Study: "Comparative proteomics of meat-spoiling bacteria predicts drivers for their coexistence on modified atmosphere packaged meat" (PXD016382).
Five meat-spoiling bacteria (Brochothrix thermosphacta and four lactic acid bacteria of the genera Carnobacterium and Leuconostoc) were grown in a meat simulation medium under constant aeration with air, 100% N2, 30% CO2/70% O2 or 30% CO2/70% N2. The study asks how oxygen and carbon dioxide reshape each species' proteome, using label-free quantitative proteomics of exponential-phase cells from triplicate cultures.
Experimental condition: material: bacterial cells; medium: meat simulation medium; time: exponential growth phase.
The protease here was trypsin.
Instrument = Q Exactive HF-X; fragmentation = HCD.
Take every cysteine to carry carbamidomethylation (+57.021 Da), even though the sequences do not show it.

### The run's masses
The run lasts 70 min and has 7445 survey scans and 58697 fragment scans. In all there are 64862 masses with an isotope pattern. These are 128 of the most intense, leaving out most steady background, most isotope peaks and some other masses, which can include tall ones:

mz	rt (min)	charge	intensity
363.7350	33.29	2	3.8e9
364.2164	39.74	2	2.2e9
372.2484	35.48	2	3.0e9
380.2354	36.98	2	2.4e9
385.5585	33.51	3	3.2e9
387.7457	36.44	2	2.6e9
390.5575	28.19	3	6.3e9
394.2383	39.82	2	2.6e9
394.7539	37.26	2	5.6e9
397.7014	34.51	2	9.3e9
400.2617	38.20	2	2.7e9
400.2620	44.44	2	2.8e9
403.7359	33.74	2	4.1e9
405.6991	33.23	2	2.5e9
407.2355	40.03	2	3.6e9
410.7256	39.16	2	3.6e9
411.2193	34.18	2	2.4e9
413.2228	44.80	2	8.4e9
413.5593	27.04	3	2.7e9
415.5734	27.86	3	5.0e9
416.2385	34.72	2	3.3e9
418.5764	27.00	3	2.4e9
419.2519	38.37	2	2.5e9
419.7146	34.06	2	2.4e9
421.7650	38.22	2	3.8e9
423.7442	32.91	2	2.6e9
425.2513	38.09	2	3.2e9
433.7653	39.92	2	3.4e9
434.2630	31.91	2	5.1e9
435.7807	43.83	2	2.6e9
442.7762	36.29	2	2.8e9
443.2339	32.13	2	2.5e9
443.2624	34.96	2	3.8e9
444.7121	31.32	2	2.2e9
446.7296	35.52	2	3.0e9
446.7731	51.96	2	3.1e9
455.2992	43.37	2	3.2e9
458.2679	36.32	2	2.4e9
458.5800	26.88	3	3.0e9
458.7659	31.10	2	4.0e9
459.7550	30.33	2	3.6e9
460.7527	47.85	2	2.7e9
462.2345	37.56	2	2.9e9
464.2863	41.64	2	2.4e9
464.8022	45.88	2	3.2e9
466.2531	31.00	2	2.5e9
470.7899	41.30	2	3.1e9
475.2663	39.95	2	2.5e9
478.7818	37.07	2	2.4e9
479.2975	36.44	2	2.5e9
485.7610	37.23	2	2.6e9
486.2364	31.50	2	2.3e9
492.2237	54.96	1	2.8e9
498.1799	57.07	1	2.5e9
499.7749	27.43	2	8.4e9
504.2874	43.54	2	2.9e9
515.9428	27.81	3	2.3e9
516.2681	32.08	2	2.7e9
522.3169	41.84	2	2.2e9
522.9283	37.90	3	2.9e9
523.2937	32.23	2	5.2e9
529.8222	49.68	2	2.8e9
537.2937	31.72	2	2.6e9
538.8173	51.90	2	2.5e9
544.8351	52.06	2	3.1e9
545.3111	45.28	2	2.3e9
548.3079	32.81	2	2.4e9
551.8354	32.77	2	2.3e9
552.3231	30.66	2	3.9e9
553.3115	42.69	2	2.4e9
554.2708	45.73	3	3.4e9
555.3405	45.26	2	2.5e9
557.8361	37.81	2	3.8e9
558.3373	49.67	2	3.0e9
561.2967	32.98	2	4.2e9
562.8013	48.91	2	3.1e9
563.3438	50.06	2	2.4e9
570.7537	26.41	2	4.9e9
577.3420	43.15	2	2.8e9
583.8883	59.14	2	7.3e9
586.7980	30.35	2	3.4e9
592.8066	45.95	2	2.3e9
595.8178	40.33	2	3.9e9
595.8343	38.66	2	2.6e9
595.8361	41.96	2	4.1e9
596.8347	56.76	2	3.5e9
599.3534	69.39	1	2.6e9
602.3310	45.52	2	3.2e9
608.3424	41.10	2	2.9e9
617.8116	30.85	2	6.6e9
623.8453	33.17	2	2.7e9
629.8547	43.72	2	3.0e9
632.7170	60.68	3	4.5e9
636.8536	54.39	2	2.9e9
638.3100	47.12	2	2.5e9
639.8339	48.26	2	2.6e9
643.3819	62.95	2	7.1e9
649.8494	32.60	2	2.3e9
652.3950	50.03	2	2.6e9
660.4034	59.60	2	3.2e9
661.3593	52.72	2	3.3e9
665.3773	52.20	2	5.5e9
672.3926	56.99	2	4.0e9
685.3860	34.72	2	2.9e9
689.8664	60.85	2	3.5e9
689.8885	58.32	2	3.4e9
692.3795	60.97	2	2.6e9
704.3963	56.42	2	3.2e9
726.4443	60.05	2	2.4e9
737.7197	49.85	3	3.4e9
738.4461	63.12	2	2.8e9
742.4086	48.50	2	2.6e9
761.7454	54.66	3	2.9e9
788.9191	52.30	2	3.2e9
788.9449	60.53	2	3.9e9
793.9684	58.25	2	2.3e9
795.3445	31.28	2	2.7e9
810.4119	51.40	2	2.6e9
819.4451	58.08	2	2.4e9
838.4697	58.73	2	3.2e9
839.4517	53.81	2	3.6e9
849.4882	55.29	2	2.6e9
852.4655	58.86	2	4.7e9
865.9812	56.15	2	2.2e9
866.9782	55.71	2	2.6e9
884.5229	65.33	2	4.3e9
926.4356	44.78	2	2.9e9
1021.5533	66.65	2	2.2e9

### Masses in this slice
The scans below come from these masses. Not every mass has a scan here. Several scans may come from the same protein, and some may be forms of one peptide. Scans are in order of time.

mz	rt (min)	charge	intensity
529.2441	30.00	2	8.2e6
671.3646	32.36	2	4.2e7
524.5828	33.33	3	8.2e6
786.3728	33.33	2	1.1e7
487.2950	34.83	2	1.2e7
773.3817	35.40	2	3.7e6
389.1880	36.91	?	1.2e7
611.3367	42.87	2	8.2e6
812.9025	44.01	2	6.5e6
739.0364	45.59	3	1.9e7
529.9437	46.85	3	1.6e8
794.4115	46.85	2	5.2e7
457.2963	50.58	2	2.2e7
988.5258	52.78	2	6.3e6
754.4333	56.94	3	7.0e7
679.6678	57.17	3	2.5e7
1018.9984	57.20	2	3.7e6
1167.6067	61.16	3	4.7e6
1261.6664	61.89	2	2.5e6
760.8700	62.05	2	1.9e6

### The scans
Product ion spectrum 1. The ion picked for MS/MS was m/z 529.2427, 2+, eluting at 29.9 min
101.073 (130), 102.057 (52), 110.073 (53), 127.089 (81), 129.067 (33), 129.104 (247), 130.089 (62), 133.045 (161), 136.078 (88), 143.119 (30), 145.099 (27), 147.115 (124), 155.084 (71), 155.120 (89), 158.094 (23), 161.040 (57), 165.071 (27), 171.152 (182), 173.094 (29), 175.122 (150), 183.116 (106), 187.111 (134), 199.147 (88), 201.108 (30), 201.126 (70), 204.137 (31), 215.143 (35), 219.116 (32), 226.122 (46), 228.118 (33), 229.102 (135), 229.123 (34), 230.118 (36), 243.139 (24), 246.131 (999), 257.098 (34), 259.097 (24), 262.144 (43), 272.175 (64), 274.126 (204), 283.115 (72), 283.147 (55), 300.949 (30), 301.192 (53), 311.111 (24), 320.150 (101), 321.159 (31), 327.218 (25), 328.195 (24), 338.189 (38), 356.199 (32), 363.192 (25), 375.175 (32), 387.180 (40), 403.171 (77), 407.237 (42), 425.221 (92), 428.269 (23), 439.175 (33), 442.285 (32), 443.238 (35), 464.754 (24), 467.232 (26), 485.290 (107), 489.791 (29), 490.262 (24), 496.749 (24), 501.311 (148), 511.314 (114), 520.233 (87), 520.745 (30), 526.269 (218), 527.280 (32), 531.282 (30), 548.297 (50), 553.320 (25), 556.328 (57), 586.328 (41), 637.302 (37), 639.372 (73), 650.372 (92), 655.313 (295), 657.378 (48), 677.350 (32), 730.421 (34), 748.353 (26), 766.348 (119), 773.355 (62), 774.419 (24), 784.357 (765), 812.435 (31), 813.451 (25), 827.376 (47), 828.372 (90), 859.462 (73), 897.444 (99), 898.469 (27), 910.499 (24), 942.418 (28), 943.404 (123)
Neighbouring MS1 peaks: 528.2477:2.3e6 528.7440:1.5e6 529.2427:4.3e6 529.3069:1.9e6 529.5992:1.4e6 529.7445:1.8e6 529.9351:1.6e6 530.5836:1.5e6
Labelled peaks: [(175.122, "y1 +R"), (338.189, "y2 +Y"), (425.221, "y3 +S"), (526.269, "y4 +T"), (655.313, "y5 +E"), (784.357, "y6 +E"), (897.444, "y7 +L"), (274.126, "b2 +CL"), (403.171, "b3 +E"), (158.094, "y1-NH3"), (321.159, "y2-NH3"), (637.302, "y5-H2O"), (766.348, "y6-H2O"), (133.045, "a1"), (246.131, "a2"), (375.175, "a3"), (520.233, "precursor-H2O(2+)"), (215.143, "int. LE-CO"), (243.139, "int. LE"), (259.097, "int. EE"), (102.057, "E immonium"), (136.078, "Y immonium")]
Putative peptide: CLEETSYR (very high)
Protein: GntR family transcriptional regulator (CNY62_00315, A0A1D2LK43)

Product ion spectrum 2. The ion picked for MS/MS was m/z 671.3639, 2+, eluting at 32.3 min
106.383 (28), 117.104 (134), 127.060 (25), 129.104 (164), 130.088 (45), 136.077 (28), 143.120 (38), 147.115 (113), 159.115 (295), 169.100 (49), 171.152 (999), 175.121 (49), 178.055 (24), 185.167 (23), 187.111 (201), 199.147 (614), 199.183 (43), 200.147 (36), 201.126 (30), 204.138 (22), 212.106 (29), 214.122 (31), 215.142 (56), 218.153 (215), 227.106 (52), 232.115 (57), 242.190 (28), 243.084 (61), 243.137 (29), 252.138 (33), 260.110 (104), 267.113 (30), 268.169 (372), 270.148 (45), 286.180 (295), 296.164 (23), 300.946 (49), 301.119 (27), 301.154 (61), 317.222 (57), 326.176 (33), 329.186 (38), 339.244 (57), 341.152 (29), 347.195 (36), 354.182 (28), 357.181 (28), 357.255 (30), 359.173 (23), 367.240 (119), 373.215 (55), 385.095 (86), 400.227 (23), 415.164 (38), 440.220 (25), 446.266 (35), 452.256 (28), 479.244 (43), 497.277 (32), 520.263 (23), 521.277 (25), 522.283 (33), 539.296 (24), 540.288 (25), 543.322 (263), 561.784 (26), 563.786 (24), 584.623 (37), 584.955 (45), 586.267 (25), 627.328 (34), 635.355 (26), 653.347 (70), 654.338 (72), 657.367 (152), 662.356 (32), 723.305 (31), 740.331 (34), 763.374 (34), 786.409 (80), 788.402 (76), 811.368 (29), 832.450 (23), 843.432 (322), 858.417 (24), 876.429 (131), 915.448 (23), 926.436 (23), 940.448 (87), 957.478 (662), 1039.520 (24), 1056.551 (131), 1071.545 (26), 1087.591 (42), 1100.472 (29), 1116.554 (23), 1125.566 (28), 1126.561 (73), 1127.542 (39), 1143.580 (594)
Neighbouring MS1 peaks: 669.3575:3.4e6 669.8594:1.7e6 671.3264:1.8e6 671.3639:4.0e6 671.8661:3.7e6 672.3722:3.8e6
Labelled peaks: [(147.115, "y1 +K"), (218.153, "y2 +A"), (317.222, "y3 +V"), (446.266, "y4 +E"), (543.322, "y5 +P"), (657.367, "y6 +N"), (329.186, "y6(2+)"), (786.409, "y7 +E"), (843.432, "y8 +G"), (957.478, "y9 +N"), (479.244, "y9(2+)"), (1056.551, "y10 +V"), (1143.580, "y11 +S"), (199.147, "b2 +VV"), (286.180, "b3 +S"), (129.104, "y1-H2O"), (130.088, "y1-NH3"), (201.126, "y2-NH3"), (940.448, "y9-NH3"), (1039.520, "y10-NH3"), (520.263, "y10-NH3(2+)"), (1125.566, "y11-H2O"), (1126.561, "y11-NH3"), (563.786, "y11-NH3(2+)"), (268.169, "b3-H2O"), (367.240, "b4-H2O"), (539.296, "b6-NH3"), (171.152, "a2"), (662.356, "precursor-H2O(2+)"), (159.115, "int. VS-CO"), (169.100, "int. VS-H2O"), (187.111, "int. VS"), (212.106, "int. NP"), (214.122, "int. VN"), (227.106, "int. PE"), (301.119, "int. NGE"), (301.154, "int. SVN"), (326.176, "int. PEV"), (341.152, "int. ENP"), (400.227, "int. VSVN"), (415.164, "int. NGEN"), (440.220, "int. NPEV")]
Putative peptide: VVSVNGENPEVAK (very high)
Protein: Transcription termination factor Rho (rho, A0A1D2K5V7)

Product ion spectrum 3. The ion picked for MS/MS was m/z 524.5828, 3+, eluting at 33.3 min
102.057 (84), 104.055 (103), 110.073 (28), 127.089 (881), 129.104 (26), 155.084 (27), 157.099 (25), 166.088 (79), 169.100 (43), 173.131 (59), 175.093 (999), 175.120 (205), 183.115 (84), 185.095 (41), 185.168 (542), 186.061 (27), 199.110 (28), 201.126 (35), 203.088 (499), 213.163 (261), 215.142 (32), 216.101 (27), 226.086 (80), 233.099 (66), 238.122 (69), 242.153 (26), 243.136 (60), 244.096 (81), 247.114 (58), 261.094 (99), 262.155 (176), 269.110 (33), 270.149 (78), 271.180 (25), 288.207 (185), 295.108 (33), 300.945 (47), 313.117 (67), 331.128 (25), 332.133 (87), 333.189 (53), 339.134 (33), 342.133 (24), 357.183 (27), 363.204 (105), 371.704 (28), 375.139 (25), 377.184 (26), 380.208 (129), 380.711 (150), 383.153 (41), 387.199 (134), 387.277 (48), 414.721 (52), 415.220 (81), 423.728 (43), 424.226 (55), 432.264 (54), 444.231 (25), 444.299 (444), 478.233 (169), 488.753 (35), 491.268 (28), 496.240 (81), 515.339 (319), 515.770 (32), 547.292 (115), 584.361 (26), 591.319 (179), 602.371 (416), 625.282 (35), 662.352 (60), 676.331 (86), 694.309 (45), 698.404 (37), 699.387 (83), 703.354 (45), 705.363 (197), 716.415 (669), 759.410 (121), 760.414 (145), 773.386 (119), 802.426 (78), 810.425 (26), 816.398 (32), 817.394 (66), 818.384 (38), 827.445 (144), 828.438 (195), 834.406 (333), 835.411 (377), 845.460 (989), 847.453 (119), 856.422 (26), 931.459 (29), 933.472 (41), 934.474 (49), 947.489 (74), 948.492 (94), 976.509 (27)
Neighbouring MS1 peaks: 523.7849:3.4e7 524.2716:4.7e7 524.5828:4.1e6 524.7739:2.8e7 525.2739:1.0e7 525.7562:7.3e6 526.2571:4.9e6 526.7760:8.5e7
Labelled peaks: [(175.120, "y1 +R"), (333.189, "y3 +SA"), (432.264, "y4 +V"), (547.292, "y5 +D"), (676.331, "y6 +E"), (773.386, "y7 +P"), (387.199, "y7(2+)"), (269.110, "b2 +HM"), (383.153, "b3 +N"), (496.240, "b4 +L"), (625.282, "b5 +E"), (478.233, "b4-H2O"), (694.309, "b6-H2O"), (102.057, "E immonium"), (104.055, "M immonium"), (110.073, "H immonium")]
Putative peptide: HMNLESSPEDVSAR (high)
Protein: Transcription termination factor Rho (rho, A0A1D2K5V7)
Likely co-fragmented peptide: AMENSAGVLR, charge 2, m/z 524.27; its peaks: b2 203.088, y2 288.207, b3 332.133, y3 387.277, y4 444.299, y5 515.339, y6 602.371, y7 716.415, y8 845.460

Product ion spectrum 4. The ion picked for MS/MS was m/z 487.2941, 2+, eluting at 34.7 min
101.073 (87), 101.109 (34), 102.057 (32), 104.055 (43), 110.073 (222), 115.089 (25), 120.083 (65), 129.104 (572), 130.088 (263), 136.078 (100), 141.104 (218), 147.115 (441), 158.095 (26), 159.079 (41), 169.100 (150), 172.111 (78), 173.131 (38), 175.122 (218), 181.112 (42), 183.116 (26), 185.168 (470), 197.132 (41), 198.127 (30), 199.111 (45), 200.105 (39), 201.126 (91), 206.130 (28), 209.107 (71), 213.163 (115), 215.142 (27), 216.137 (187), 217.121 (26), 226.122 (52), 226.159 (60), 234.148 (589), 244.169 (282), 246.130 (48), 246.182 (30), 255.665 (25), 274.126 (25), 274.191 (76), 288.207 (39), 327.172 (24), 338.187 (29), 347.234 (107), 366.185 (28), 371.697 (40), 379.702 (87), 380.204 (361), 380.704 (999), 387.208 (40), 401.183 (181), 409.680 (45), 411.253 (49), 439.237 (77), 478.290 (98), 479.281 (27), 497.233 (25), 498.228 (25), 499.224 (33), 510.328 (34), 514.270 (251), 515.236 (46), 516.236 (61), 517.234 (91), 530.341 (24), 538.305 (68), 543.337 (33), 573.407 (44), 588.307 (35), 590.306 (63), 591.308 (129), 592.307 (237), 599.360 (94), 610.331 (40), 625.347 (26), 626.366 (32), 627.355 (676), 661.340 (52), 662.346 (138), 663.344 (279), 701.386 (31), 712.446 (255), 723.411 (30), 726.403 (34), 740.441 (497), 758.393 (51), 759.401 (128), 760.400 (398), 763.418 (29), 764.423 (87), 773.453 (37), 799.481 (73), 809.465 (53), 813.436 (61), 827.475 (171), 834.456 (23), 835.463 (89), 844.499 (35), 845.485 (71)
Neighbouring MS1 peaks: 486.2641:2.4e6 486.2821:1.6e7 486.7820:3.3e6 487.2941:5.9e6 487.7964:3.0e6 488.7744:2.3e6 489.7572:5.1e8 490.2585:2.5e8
Labelled peaks: [(147.115, "y1 +K"), (234.148, "y2 +S"), (347.234, "y3 +L"), (573.407, "y5 +LL"), (401.183, "b3 +RED"), (514.270, "b4 +L"), (627.355, "b5 +L"), (740.441, "b6 +L"), (827.475, "b7 +S"), (129.104, "y1-H2O"), (130.088, "y1-NH3"), (216.137, "y2-H2O"), (217.121, "y2-NH3"), (610.331, "b5-NH3"), (723.411, "b6-NH3"), (809.465, "b7-H2O"), (599.360, "a5"), (712.446, "a6"), (799.481, "a7"), (478.290, "precursor-H2O(2+)"), (101.109, "K immonium"), (102.057, "E immonium")]
Putative peptide: REDLLLSK (very high)
Protein: Transcription termination factor Rho (rho, A0A1D2K5V7)
Likely co-fragmented peptide: VGTM(ox)GALSTDVHVR, charge 3, m/z 486.93; its peaks: y1 175.122, y2 274.191, y3 411.253, y5 625.347, y6 726.403, y7 813.436

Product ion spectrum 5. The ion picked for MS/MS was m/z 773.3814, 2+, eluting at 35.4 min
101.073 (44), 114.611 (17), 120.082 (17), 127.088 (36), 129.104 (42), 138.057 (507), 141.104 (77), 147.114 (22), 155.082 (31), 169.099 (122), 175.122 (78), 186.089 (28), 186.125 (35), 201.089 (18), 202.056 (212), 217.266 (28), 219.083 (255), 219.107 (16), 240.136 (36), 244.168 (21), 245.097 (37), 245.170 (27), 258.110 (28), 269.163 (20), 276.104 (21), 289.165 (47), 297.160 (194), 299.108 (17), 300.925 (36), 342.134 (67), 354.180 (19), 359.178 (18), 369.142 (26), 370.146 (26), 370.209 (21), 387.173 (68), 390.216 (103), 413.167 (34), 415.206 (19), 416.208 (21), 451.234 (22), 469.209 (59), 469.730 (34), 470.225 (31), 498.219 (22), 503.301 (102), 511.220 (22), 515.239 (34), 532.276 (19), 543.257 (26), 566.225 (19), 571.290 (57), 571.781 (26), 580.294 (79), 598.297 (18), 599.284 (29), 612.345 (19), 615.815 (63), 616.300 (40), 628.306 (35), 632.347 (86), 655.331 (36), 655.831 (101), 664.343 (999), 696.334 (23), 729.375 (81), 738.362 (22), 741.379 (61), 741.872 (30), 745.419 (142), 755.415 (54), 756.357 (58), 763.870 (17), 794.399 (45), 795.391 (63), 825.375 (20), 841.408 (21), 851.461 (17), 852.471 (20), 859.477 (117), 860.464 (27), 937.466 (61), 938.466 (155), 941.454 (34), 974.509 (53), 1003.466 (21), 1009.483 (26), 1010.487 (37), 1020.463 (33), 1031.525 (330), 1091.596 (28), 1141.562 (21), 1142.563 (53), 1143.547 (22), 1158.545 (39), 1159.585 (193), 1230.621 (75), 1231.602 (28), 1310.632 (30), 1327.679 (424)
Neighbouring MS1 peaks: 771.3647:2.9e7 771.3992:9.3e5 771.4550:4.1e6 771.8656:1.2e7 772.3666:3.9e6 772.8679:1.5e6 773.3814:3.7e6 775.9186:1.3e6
Labelled peaks: [(175.122, "y1 +R"), (289.165, "y2 +N"), (390.216, "y3 +T"), (503.301, "y4 +L"), (632.347, "y5 +E"), (859.477, "y7 +NL"), (974.509, "y8 +D"), (1031.525, "y9 +G"), (1159.585, "y10 +Q"), (580.294, "y10(2+)"), (1230.621, "y11 +A"), (615.815, "y11(2+)"), (1327.679, "y12 +P"), (664.343, "y12(2+)"), (219.083, "b2 +AM(ox)"), (387.173, "b4 +PA"), (515.239, "b5 +Q"), (1142.563, "y10-NH3"), (571.290, "y10-H2O(2+)"), (571.781, "y10-NH3(2+)"), (655.331, "y12-H2O(2+)"), (655.831, "y12-NH3(2+)"), (155.082, "b2-CH4SO"), (451.234, "b5-CH4SO"), (359.178, "a4"), (741.379, "precursor-CH4SO(2+)"), (141.104, "int. PA-CO"), (169.099, "int. PA"), (186.089, "int. QG"), (245.097, "int. M(ox)P"), (297.160, "int. PAQ"), (354.180, "int. PAQG"), (469.209, "int. PAQGD"), (101.073, "Q immonium")]
Putative peptide: AM(ox)PAQGDNLELTNR (very high)
Protein: Transcription termination factor Rho (rho, A0A1D2K5V7)

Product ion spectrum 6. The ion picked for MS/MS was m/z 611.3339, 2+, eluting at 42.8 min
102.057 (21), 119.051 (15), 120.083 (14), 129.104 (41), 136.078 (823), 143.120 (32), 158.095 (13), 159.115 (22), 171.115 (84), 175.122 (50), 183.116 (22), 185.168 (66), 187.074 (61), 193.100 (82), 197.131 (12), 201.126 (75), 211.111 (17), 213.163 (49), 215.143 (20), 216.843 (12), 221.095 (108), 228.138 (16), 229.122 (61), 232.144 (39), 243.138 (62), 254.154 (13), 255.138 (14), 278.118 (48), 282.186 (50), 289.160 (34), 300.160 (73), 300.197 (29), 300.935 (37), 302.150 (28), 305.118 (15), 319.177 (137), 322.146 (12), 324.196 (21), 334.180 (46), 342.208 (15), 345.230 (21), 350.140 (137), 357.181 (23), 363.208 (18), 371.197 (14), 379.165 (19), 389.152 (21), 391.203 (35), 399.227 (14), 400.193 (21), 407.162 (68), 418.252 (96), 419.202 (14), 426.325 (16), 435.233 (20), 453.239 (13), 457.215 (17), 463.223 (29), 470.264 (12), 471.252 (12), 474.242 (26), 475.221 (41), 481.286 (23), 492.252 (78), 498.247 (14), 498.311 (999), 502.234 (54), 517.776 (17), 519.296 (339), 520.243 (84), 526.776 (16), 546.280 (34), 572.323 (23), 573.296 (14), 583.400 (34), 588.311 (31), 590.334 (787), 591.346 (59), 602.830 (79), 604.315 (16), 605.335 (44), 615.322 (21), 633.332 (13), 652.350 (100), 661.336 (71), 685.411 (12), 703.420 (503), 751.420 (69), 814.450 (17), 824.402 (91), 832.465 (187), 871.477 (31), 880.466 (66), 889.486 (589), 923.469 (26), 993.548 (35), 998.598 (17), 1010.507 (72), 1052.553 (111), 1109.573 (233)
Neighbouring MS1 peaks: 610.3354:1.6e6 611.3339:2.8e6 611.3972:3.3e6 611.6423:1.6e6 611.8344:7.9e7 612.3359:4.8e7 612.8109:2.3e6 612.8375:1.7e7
Labelled peaks: [(175.122, "y1 +R"), (652.350, "y6"), (751.420, "y7 +V"), (880.466, "y8 +E"), (993.548, "y9 +I"), (229.122, "b2 +EV"), (342.208, "b3 +I"), (471.252, "b4 +E"), (158.095, "y1-NH3"), (289.160, "y5-H2O(2+)"), (211.111, "b2-H2O"), (324.196, "b3-H2O"), (453.239, "b4-H2O"), (102.057, "a1"), (201.126, "a2"), (136.078, "Y immonium")]
Putative peptide: EVIEVGSAVYR (very high)
Protein: Polyketide cyclase (CNY62_03600, A0A291BWF3)
Likely co-fragmented peptide: LGYGEIATVSGR, charge 2, m/z 611.83; its peaks: b2 171.115, y2 232.144, y3 319.177, b3 334.180, b4 391.203, y5 519.296, y6 590.334, b6 633.332, y7 703.420, y8 832.465, y9 889.486, y10 1052.553, y11 1109.573

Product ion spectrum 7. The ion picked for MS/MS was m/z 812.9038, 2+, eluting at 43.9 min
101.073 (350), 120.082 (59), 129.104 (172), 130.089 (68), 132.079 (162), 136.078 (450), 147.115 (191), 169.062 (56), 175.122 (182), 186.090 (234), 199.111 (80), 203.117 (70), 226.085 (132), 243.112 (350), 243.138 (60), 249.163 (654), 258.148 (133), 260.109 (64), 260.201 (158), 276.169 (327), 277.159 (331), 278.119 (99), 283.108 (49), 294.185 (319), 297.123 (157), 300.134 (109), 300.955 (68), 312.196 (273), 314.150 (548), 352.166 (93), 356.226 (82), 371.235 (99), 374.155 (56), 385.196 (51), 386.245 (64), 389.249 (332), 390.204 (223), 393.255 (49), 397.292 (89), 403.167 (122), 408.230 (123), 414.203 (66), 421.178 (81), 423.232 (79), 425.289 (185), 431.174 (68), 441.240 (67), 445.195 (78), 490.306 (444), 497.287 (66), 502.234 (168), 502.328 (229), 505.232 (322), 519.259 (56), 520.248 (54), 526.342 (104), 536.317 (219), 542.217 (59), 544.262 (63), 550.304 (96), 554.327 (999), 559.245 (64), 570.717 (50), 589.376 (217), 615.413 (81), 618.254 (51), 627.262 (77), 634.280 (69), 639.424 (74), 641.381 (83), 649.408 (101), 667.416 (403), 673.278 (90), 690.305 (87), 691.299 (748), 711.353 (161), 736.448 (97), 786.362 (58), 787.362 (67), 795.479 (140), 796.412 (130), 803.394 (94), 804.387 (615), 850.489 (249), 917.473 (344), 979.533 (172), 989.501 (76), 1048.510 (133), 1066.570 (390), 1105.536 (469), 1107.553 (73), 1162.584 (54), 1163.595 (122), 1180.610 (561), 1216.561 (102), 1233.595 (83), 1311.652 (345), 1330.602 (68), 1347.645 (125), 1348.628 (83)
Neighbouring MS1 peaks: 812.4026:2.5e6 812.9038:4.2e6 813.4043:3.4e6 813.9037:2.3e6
Labelled peaks: [(175.122, "y1 +R"), (276.169, "y2 +T"), (490.306, "y4 +TI"), (589.376, "y5 +V"), (736.448, "y6 +F"), (850.489, "y7 +N"), (979.533, "y8 +E"), (1066.570, "y9 +S"), (1180.610, "y10 +N"), (1311.652, "y11 +M"), (186.090, "b2 +AN"), (314.150, "b3 +Q"), (445.195, "b4 +M"), (1163.595, "y10-NH3"), (711.353, "y12-H2O(2+)"), (169.062, "b2-NH3"), (297.123, "b3-NH3"), (542.217, "b5-NH3"), (804.387, "precursor-NH3(2+)"), (374.155, "int. NQM"), (101.073, "Q immonium"), (120.082, "F immonium")]
Putative peptide: ANQMNSENFVTITR (very high)
Protein: Polyketide cyclase (CNY62_03600, A0A291BWF3)

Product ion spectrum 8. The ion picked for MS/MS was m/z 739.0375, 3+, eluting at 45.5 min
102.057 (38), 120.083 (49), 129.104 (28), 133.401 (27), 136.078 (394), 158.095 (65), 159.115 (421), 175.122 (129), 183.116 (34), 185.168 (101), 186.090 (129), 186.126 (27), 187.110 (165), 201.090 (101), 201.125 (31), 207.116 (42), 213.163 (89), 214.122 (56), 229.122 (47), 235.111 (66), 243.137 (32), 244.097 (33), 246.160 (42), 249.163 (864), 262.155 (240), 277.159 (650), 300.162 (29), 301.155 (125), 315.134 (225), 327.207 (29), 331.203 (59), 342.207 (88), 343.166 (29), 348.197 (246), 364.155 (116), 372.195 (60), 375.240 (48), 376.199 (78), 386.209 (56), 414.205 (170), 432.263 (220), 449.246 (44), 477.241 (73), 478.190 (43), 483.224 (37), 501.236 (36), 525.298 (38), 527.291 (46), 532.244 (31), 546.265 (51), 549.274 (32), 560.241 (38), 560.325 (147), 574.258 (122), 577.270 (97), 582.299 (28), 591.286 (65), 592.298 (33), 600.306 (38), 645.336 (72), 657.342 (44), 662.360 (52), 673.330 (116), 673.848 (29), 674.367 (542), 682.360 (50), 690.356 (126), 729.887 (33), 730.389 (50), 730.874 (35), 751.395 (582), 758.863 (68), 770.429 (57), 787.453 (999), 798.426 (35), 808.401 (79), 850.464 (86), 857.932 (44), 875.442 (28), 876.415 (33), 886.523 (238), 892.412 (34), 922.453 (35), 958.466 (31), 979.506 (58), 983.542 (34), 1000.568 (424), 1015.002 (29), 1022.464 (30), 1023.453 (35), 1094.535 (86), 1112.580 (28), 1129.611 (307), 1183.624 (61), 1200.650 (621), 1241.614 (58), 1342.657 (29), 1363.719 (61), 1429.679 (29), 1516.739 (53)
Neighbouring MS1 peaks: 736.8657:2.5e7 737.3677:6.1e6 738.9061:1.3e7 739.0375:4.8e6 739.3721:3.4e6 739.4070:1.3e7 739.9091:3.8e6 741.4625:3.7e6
Labelled peaks: [(175.122, "y1 +R"), (525.298, "y4 +NHV"), (751.395, "y6 +PE"), (376.199, "y6(2+)"), (850.464, "y7 +V"), (979.506, "y8 +E"), (1094.535, "y9 +D"), (1241.614, "y10 +F"), (1342.657, "y11 +T"), (1429.679, "y12 +S"), (1516.739, "y13 +S"), (758.863, "y13(2+)"), (808.401, "y14(2+) +V"), (857.932, "y15(2+) +V"), (922.453, "y16(2+) +E"), (1015.002, "y18(2+) +NA"), (187.110, "b2 +SV"), (301.155, "b3 +N"), (372.195, "b4 +A"), (501.236, "b5 +E"), (600.306, "b6 +V"), (158.095, "y1-NH3"), (483.224, "b5-H2O"), (582.299, "b6-H2O"), (159.115, "a2"), (300.162, "int. AEV"), (315.134, "int. NAE"), (364.155, "int. TFD"), (414.205, "int. VNAE"), (102.057, "E immonium"), (120.083, "F immonium")]
Putative peptide: SVNAEVVSSTFDEVPENHVR (very high)
Protein: Transcription termination factor Rho (rho, A0A1D2K5V7)
Likely co-fragmented peptide: IYAENVLNQGISR, charge 2, m/z 738.91; its peaks: y2 262.155, b2 277.159, b3 348.197, y3 375.240, y4 432.263, b4 477.241, y5 560.325, b5 591.286, y6 674.367, b6 690.356, y7 787.453, y8 886.523, y9 1000.568, y10 1129.611, y11 1200.650, y12 1363.719

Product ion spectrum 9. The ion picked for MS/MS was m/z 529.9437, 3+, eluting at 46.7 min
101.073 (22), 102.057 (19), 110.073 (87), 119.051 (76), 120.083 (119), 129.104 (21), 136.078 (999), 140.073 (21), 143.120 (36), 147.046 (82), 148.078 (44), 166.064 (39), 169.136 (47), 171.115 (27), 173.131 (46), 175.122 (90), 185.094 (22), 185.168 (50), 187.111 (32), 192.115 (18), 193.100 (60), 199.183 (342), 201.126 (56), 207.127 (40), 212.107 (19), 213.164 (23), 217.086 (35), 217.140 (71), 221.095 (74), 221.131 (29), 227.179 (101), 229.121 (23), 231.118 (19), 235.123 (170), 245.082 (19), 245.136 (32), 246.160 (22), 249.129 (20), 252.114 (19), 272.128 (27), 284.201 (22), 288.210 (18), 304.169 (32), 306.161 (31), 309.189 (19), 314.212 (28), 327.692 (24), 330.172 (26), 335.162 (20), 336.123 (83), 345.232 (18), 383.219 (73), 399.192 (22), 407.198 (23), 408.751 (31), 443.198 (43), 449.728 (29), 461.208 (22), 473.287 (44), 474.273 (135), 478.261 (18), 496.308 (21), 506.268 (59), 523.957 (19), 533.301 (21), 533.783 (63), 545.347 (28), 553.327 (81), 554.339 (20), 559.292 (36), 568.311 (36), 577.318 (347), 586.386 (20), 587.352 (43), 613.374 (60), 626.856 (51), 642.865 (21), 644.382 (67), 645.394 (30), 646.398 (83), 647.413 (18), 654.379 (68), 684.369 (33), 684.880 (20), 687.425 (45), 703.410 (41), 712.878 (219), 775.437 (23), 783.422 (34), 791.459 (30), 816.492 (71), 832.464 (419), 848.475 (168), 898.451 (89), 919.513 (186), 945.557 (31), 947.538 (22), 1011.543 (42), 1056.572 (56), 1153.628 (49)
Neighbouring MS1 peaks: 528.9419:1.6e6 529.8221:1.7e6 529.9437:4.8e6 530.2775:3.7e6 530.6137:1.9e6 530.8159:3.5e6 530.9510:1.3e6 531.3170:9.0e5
Labelled peaks: [(175.122, "y1 +R"), (304.169, "y2 +E"), (474.273, "y4 +GL"), (644.382, "y6 +GL"), (791.459, "y7 +F"), (848.475, "y8 +G"), (919.513, "y9 +A"), (1056.572, "y10 +H"), (1153.628, "y11 +P"), (577.318, "y11(2+)"), (626.856, "y12(2+) +V"), (684.369, "y13(2+) +D"), (712.878, "y14(2+) +G"), (221.095, "b2 +YG"), (336.123, "b3 +D"), (335.162, "b6(2+) +VPH"), (399.192, "b8(2+) +AG"), (568.311, "y11-H2O(2+)"), (193.100, "a2"), (143.120, "int. GL-CO"), (171.115, "int. GL"), (207.127, "int. PH-CO"), (235.123, "int. PH"), (272.128, "int. GDV"), (284.201, "int. LGL"), (306.161, "int. PHA"), (102.057, "E immonium"), (110.073, "H immonium"), (120.083, "F immonium"), (136.078, "Y immonium")]
Putative peptide: YGDVPHAGFGLGLER (very high)
Protein: Asparagine--tRNA ligase (asnC, A0A1D2K913)

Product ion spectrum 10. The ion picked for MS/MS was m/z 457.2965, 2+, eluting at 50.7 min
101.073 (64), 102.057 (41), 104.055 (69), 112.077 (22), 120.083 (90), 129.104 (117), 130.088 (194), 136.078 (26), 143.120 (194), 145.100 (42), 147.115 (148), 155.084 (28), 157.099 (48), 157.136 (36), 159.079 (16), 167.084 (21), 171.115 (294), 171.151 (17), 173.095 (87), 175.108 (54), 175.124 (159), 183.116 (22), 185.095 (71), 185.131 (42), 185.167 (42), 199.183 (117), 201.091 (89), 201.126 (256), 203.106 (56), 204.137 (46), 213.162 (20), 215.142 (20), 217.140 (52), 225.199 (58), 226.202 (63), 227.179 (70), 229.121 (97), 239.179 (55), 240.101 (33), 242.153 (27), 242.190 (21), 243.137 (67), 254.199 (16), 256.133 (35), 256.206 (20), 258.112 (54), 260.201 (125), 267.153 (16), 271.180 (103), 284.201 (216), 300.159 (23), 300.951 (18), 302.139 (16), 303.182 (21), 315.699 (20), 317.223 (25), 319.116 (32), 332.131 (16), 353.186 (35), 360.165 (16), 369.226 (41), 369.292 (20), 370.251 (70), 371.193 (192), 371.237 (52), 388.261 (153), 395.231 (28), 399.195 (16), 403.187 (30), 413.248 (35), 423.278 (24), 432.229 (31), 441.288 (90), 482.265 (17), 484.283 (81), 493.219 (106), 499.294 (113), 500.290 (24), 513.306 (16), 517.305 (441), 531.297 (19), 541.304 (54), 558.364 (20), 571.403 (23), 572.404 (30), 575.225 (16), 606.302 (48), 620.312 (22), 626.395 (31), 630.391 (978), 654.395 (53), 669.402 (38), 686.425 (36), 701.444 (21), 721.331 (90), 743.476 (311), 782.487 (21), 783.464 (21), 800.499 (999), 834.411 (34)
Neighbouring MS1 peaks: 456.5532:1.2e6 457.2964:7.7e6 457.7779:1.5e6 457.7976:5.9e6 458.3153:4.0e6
Labelled peaks: [(147.115, "y1 +K"), (260.201, "y2 +L"), (388.261, "y3 +Q"), (517.305, "y4 +E"), (630.391, "y5 +L"), (315.699, "y5(2+)"), (743.476, "y6 +I"), (800.499, "y7 +G"), (171.115, "b2 +LG"), (284.201, "b3 +I"), (654.395, "b6 +LEQ"), (129.104, "y1-H2O"), (130.088, "y1-NH3"), (242.190, "y2-H2O"), (370.251, "y3-H2O"), (371.237, "y3-NH3"), (499.294, "y4-H2O"), (782.487, "y7-H2O"), (143.120, "a2"), (256.206, "a3"), (626.395, "a6"), (199.183, "int. IL-CO"), (215.142, "int. LE-CO"), (227.179, "int. IL"), (240.101, "int. EQ-H2O"), (242.153, "int. QL"), (243.137, "int. LE"), (258.112, "int. EQ"), (413.248, "int. GILE"), (484.283, "int. ILEQ"), (101.073, "Q immonium"), (102.057, "E immonium")]
Putative peptide: LGILEQLK (very high)
Protein: Polyketide cyclase (CNY62_03600, A0A291BWF3)

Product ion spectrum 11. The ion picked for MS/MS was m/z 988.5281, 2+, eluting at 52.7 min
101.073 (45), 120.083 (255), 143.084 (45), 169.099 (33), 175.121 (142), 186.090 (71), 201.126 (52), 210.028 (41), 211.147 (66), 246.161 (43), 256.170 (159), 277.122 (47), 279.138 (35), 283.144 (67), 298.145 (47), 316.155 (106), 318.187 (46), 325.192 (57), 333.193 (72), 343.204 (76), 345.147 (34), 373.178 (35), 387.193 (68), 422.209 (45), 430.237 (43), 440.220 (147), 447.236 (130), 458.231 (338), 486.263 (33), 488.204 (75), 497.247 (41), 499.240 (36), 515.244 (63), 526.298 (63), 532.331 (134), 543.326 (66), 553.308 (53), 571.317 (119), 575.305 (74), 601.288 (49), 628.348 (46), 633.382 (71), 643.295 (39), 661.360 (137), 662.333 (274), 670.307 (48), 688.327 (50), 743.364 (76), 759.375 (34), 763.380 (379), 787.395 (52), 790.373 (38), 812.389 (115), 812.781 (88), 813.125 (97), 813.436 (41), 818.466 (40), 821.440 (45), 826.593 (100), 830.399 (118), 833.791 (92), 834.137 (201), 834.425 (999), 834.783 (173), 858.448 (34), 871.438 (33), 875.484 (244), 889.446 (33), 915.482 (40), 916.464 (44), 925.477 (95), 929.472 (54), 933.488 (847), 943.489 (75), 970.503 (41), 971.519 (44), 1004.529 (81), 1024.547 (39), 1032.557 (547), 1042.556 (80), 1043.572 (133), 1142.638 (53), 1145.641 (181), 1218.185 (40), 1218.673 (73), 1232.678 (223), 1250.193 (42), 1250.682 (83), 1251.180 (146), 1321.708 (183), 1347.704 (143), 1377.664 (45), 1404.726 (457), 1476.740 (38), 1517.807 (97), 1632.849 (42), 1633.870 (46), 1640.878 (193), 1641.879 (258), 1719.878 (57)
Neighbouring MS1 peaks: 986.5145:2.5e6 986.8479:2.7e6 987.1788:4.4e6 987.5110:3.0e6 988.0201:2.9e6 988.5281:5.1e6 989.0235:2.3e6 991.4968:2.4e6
Labelled peaks: no assignments
Putative peptide: unassigned

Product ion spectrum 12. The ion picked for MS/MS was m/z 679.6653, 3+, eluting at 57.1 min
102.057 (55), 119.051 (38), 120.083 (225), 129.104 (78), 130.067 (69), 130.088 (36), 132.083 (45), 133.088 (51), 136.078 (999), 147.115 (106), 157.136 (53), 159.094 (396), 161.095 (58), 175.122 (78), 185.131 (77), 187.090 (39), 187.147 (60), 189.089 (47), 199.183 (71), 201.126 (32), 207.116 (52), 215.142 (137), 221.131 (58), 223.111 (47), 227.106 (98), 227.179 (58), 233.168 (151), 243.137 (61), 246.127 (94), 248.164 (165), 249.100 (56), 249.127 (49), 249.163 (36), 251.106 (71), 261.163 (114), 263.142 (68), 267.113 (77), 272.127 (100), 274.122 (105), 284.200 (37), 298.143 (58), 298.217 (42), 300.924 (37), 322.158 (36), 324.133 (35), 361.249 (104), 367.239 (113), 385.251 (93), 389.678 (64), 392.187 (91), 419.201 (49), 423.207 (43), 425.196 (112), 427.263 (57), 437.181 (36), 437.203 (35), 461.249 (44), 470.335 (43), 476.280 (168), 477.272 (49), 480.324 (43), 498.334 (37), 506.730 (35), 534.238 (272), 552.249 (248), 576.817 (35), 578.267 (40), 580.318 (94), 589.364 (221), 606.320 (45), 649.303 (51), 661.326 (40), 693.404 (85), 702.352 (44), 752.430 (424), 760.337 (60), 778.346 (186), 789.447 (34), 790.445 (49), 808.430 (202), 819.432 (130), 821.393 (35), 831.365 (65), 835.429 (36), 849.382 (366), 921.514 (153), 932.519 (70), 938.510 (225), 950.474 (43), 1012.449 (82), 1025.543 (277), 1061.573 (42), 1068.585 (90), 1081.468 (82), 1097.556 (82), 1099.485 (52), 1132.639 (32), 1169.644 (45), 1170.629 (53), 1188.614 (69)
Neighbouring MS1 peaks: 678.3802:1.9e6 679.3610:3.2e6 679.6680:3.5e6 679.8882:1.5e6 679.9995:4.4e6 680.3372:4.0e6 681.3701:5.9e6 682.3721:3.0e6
Labelled peaks: [(147.115, "y1 +K"), (248.164, "y2 +T"), (361.249, "y3 +I"), (476.280, "y4 +D"), (589.364, "y5 +L"), (752.430, "y6 +Y"), (938.510, "y7 +W"), (1025.543, "y8 +S"), (1188.614, "y9 +Y"), (267.113, "b2 +EH"), (324.133, "b3 +G"), (552.249, "b5 +LD"), (649.303, "b6 +P"), (778.346, "b7 +E"), (389.678, "b7(2+)"), (849.382, "b8 +A"), (425.196, "b8(2+)"), (1012.449, "b9 +Y"), (506.730, "b9(2+)"), (1099.485, "b10 +S"), (129.104, "y1-H2O"), (130.088, "y1-NH3"), (461.249, "y7-NH3(2+)"), (249.100, "b2-H2O"), (534.238, "b5-H2O"), (760.337, "b7-H2O"), (1081.468, "b10-H2O"), (102.057, "a1"), (821.393, "a8"), (187.147, "int. IT-CO"), (215.142, "int. IT"), (223.111, "int. YS-CO"), (227.106, "int. PE"), (246.127, "int. SW-CO"), (251.106, "int. YS"), (274.122, "int. SW"), (298.143, "int. PEA"), (392.187, "int. YLD"), (423.207, "int. HGLD"), (578.267, "int. WYLD"), (136.078, "Y immonium"), (159.094, "W immonium")]
Putative peptide: EHGLDPEAYSWYLDITK (very high)
Protein: Asparagine--tRNA ligase (asnC, A0A1D2K913)
Likely co-fragmented peptide: TSTFLDIYIER, charge 2, m/z 679.36; its peaks: y1 175.122, b2 189.089, y4 580.318, y5 693.404, y6 808.430, y7 921.514, y8 1068.585, y9 1169.644

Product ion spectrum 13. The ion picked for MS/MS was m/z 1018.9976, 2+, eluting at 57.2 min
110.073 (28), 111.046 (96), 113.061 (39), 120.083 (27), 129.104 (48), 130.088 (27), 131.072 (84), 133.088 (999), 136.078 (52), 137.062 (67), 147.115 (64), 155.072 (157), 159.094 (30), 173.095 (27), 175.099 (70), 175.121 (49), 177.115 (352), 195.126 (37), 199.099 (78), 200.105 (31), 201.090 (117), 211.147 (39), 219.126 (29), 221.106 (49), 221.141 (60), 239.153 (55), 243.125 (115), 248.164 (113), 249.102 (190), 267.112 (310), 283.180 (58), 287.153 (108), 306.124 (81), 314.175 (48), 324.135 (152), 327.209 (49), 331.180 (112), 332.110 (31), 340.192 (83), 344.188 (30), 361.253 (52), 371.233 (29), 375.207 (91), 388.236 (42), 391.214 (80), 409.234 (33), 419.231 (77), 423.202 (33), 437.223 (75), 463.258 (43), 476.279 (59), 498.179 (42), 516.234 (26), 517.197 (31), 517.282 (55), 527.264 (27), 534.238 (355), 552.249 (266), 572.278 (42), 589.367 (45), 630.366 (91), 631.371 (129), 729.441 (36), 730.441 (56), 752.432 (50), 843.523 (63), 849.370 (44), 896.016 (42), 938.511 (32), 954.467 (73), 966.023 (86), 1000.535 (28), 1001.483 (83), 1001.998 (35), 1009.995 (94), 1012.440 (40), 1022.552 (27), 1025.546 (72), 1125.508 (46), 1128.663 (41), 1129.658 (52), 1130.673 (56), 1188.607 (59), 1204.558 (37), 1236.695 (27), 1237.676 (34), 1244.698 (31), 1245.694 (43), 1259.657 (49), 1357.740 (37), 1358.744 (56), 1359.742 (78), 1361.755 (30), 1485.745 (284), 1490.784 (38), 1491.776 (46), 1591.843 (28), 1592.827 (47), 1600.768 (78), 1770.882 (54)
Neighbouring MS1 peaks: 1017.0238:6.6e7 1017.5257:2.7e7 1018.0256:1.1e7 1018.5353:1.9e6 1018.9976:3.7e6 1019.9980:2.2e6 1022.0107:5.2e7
The same neutral mass as scan 12, at another charge and at about the same time. Recurring here: scan 12's y2, y3, y4, y5, y6, y7, y8 and y9.
Labelled peaks: [(147.115, "y1 +K"), (248.164, "y2 +T"), (361.253, "y3 +I"), (476.279, "y4 +D"), (589.367, "y5 +L"), (752.432, "y6 +Y"), (938.511, "y7 +W"), (1025.546, "y8 +S"), (1188.607, "y9 +Y"), (1259.657, "y10 +A"), (1485.745, "y12 +PE"), (1600.768, "y13 +D"), (1770.882, "y15 +GL"), (954.467, "y16(2+) +H"), (267.112, "b2 +EH"), (324.135, "b3 +G"), (437.223, "b4 +L"), (552.249, "b5 +D"), (1012.440, "b9"), (129.104, "y1-H2O"), (130.088, "y1-NH3"), (249.102, "b2-H2O"), (306.124, "b3-H2O"), (534.238, "b5-H2O"), (1009.995, "precursor-H2O(2+)"), (423.202, "int. HGLD"), (110.073, "H immonium"), (136.078, "Y immonium"), (159.094, "W immonium")]
Putative peptide: EHGLDPEAYSWYLDITK (very high)
Protein: Asparagine--tRNA ligase (asnC, A0A1D2K913)

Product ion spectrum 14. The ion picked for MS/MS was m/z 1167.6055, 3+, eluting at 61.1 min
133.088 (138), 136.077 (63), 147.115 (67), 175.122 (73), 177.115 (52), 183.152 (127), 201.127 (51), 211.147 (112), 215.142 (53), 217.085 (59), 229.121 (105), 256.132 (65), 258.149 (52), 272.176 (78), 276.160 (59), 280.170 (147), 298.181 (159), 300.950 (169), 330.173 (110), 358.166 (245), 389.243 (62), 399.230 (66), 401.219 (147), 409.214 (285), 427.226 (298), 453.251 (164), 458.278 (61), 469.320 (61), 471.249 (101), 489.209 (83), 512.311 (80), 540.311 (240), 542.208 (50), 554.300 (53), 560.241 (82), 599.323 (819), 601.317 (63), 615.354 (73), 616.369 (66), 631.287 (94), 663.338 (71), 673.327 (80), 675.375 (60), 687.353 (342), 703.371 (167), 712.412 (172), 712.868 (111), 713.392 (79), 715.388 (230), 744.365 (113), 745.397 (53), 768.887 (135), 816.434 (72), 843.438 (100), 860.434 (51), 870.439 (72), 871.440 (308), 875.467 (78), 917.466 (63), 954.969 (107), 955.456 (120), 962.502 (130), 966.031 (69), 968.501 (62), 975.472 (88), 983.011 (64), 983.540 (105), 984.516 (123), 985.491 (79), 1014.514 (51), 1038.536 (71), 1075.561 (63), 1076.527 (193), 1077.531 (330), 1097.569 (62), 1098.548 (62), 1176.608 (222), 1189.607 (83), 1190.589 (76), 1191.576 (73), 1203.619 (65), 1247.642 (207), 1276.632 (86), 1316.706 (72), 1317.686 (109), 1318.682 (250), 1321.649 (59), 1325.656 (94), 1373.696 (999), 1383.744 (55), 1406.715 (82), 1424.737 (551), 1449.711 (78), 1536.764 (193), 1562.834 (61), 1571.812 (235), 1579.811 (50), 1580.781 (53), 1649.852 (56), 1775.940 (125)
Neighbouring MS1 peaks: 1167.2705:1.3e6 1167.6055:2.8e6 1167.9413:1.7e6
Labelled peaks: [(147.115, "y1 +K"), (276.160, "y2 +E"), (389.243, "y3 +I"), (616.369, "y5 +QV"), (860.434, "y7 +DE"), (975.472, "y8 +D"), (1076.527, "y9 +T"), (1189.607, "y10 +L"), (1276.632, "y11 +S"), (1373.696, "y12 +P"), (687.353, "y12(2+)"), (1536.764, "y13 +Y"), (768.887, "y13(2+)"), (1649.852, "y14 +L"), (1038.536, "y18(2+)"), (1579.811, "y27(2+)"), (229.121, "b2 +EV"), (870.439, "b7"), (983.540, "b8 +L"), (1097.569, "b9 +N"), (1325.656, "b11 +NN"), (663.338, "b11(2+)"), (1424.737, "b12 +V"), (712.868, "b12(2+)"), (258.149, "y2-H2O"), (816.434, "y14-H2O(2+)"), (1406.715, "b12-H2O"), (917.466, "b16-NH3(2+)"), (1203.619, "b21-H2O(2+)"), (201.127, "a2"), (280.170, "int. PLS-H2O"), (298.181, "int. PLS"), (399.230, "int. PSLT"), (427.226, "int. PLSE"), (540.311, "int. PLSEL"), (703.371, "int. PLSELY"), (136.077, "Y immonium"), (871.440, "b7 isotope"), (1077.531, "y9 isotope")]
Putative peptide: EVLDYHLLNNNVPLSELYPSLTDDEQVIEK isolated at M+1 (very high)
Protein: Polyketide cyclase (CNY62_03600, A0A291BWF3)

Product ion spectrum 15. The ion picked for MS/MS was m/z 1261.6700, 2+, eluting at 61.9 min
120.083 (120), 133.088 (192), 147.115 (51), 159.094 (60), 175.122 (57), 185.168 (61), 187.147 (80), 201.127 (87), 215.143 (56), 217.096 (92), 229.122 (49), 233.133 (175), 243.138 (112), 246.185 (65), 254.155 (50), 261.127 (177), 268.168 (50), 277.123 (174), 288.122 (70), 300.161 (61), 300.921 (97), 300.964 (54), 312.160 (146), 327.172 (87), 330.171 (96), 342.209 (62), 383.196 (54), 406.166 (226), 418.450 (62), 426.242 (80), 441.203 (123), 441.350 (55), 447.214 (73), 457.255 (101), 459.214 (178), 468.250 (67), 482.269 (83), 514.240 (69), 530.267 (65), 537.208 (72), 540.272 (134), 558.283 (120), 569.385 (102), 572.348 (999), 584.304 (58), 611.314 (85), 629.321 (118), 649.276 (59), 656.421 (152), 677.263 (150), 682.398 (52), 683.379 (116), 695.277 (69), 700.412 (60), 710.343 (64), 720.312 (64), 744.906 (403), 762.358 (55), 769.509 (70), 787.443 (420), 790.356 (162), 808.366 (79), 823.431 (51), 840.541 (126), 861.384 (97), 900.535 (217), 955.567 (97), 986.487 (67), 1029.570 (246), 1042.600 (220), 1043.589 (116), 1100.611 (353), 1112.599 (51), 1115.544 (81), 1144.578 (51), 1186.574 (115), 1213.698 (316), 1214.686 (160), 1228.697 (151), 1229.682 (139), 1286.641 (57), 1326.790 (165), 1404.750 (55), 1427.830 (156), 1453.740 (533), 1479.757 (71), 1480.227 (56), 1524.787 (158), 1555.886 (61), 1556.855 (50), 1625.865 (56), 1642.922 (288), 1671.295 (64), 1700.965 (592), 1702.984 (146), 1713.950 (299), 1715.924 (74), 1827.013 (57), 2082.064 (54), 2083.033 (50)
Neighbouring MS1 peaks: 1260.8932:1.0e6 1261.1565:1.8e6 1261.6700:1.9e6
Labelled peaks: [(147.115, "y1 +K"), (246.185, "y2 +V"), (572.348, "y5 +PTQ"), (700.412, "y6 +Q"), (787.443, "y7 +S"), (900.535, "y8 +I"), (1029.570, "y9 +E"), (1100.611, "y10 +A"), (1213.698, "y11 +L"), (1326.790, "y12 +L"), (1427.830, "y13 +T"), (1555.886, "y14 +Q"), (1642.922, "y15 +S"), (1713.950, "y16 +A"), (277.123, "b2 +FE"), (406.166, "b3 +E"), (537.208, "b4 +M"), (695.277, "b6 +GT"), (808.366, "b7 +I"), (682.398, "y6-H2O"), (683.379, "y6-NH3"), (677.263, "b6-H2O"), (790.356, "b7-H2O"), (861.384, "b8-H2O"), (312.160, "int. EIS-H2O"), (327.172, "int. QPT"), (330.171, "int. EIS"), (426.242, "int. ISQP"), (120.083, "F immonium")]
Putative peptide: FEEMGTIASQTLLAEISQPTQVK isolated at M+1 (very high)
Protein: GntR family transcriptional regulator (CNY62_00315, A0A1D2LK43)

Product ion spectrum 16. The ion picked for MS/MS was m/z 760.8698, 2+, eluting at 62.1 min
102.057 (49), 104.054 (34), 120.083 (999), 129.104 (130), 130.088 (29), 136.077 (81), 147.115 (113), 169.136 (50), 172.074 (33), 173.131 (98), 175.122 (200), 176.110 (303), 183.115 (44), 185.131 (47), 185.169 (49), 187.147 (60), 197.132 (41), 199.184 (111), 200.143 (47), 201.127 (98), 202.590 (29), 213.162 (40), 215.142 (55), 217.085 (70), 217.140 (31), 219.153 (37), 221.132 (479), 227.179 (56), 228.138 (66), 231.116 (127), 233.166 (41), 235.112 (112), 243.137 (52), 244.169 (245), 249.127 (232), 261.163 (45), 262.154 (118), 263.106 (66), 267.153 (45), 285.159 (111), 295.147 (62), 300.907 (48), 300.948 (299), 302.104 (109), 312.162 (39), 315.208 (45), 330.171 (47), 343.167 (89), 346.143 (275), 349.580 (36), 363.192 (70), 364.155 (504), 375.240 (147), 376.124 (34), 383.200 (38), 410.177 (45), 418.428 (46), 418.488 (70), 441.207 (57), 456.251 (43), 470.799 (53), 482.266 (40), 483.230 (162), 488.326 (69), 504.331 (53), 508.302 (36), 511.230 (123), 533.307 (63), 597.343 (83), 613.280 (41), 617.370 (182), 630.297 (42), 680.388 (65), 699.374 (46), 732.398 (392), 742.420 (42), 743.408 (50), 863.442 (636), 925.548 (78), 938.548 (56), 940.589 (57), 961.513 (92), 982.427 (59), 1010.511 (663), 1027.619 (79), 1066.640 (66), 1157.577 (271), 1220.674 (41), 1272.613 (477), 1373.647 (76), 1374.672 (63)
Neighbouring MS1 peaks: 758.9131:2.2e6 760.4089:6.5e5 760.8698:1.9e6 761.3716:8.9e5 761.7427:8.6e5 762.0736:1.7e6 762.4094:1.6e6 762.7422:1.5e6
Labelled peaks: [(175.122, "y1 +R"), (262.154, "y2 +S"), (375.240, "y3 +I"), (488.326, "y4 +I"), (617.370, "y5 +E"), (732.398, "y6 +D"), (863.442, "y7 +M"), (1010.511, "y8 +F"), (1157.577, "y9 +F"), (1272.613, "y10 +D"), (1373.647, "y11 +T"), (249.127, "b2 +FT"), (364.155, "b3 +D"), (511.230, "b4 +F"), (231.116, "b2-H2O"), (346.143, "b3-H2O"), (221.132, "a2"), (483.230, "a4"), (173.131, "int. IS-CO"), (183.115, "int. IS-H2O"), (199.184, "int. II-CO"), (201.127, "int. IS"), (215.142, "int. EI-CO"), (217.085, "int. TD"), (227.179, "int. II"), (235.112, "int. DF-CO"), (243.137, "int. EI"), (263.106, "int. DF"), (267.153, "int. FF-CO"), (295.147, "int. FF"), (376.124, "int. MDE"), (410.177, "int. DFF"), (102.057, "E immonium"), (104.054, "M immonium"), (120.083, "F immonium")]
Putative peptide: FTDFFMDEIISR (very high)
Protein: Dephospho-CoA kinase (CNY62_04655, A0A1D2K9G4)

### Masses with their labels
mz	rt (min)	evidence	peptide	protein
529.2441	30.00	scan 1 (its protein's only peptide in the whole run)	CLEETSYR	GntR family transcriptional regulator (A0A1D2LK43) (rests on one peptide)
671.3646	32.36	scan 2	VVSVNGENPEVAK	rho
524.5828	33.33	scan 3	HMNLESSPEDVSAR	rho
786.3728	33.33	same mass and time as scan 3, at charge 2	HMNLESSPEDVSAR	rho
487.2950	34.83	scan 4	REDLLLSK	rho
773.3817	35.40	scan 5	AM(ox)PAQGDNLELTNR	rho
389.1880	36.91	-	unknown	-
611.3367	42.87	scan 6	EVIEVGSAVYR	Polyketide cyclase (A0A291BWF3)
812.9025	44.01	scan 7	ANQMNSENFVTITR	Polyketide cyclase (A0A291BWF3)
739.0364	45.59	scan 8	SVNAEVVSSTFDEVPENHVR	rho
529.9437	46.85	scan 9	YGDVPHAGFGLGLER	asnC
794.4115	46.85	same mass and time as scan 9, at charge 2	YGDVPHAGFGLGLER	asnC
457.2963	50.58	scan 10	LGILEQLK	Polyketide cyclase (A0A291BWF3)
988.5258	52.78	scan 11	unknown	-
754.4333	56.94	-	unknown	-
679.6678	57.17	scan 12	EHGLDPEAYSWYLDITK	asnC
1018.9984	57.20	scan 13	EHGLDPEAYSWYLDITK	asnC
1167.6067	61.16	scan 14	EVLDYHLLNNNVPLSELYPSLTDDEQVIEK isolated at M+1	Polyketide cyclase (A0A291BWF3)
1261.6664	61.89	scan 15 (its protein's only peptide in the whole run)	FEEMGTIASQTLLAEISQPTQVK isolated at M+1	GntR family transcriptional regulator (A0A1D2LK43) (rests on one peptide)
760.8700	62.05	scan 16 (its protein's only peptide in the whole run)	FTDFFMDEIISR	Dephospho-CoA kinase (A0A1D2K9G4) (rests on one peptide)

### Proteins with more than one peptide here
- Scans 1 and 15: 2 peptides of GntR family transcriptional regulator (CNY62_00315, A0A1D2LK43). These scans cover residues 107-114 and 314-336 of its 357 residues.
- Scans 2, 3, 4, 5 and 8: 5 peptides of Transcription termination factor Rho (rho, A0A1D2K5V7). These scans cover residues 118-130, 146-159, 221-240, 366-373 and 385-398 of its 424 residues.
- Scans 6, 7, 10 and 14: 4 peptides of Polyketide cyclase (CNY62_03600, A0A291BWF3). These scans cover residues 7-36, 60-73, 129-139 and 155-162 of its 166 residues.
- Scans 9, 12 and 13: 2 peptides of Asparagine--tRNA ligase (asnC, A0A1D2K913). These scans cover residues 373-404 of its 430 residues.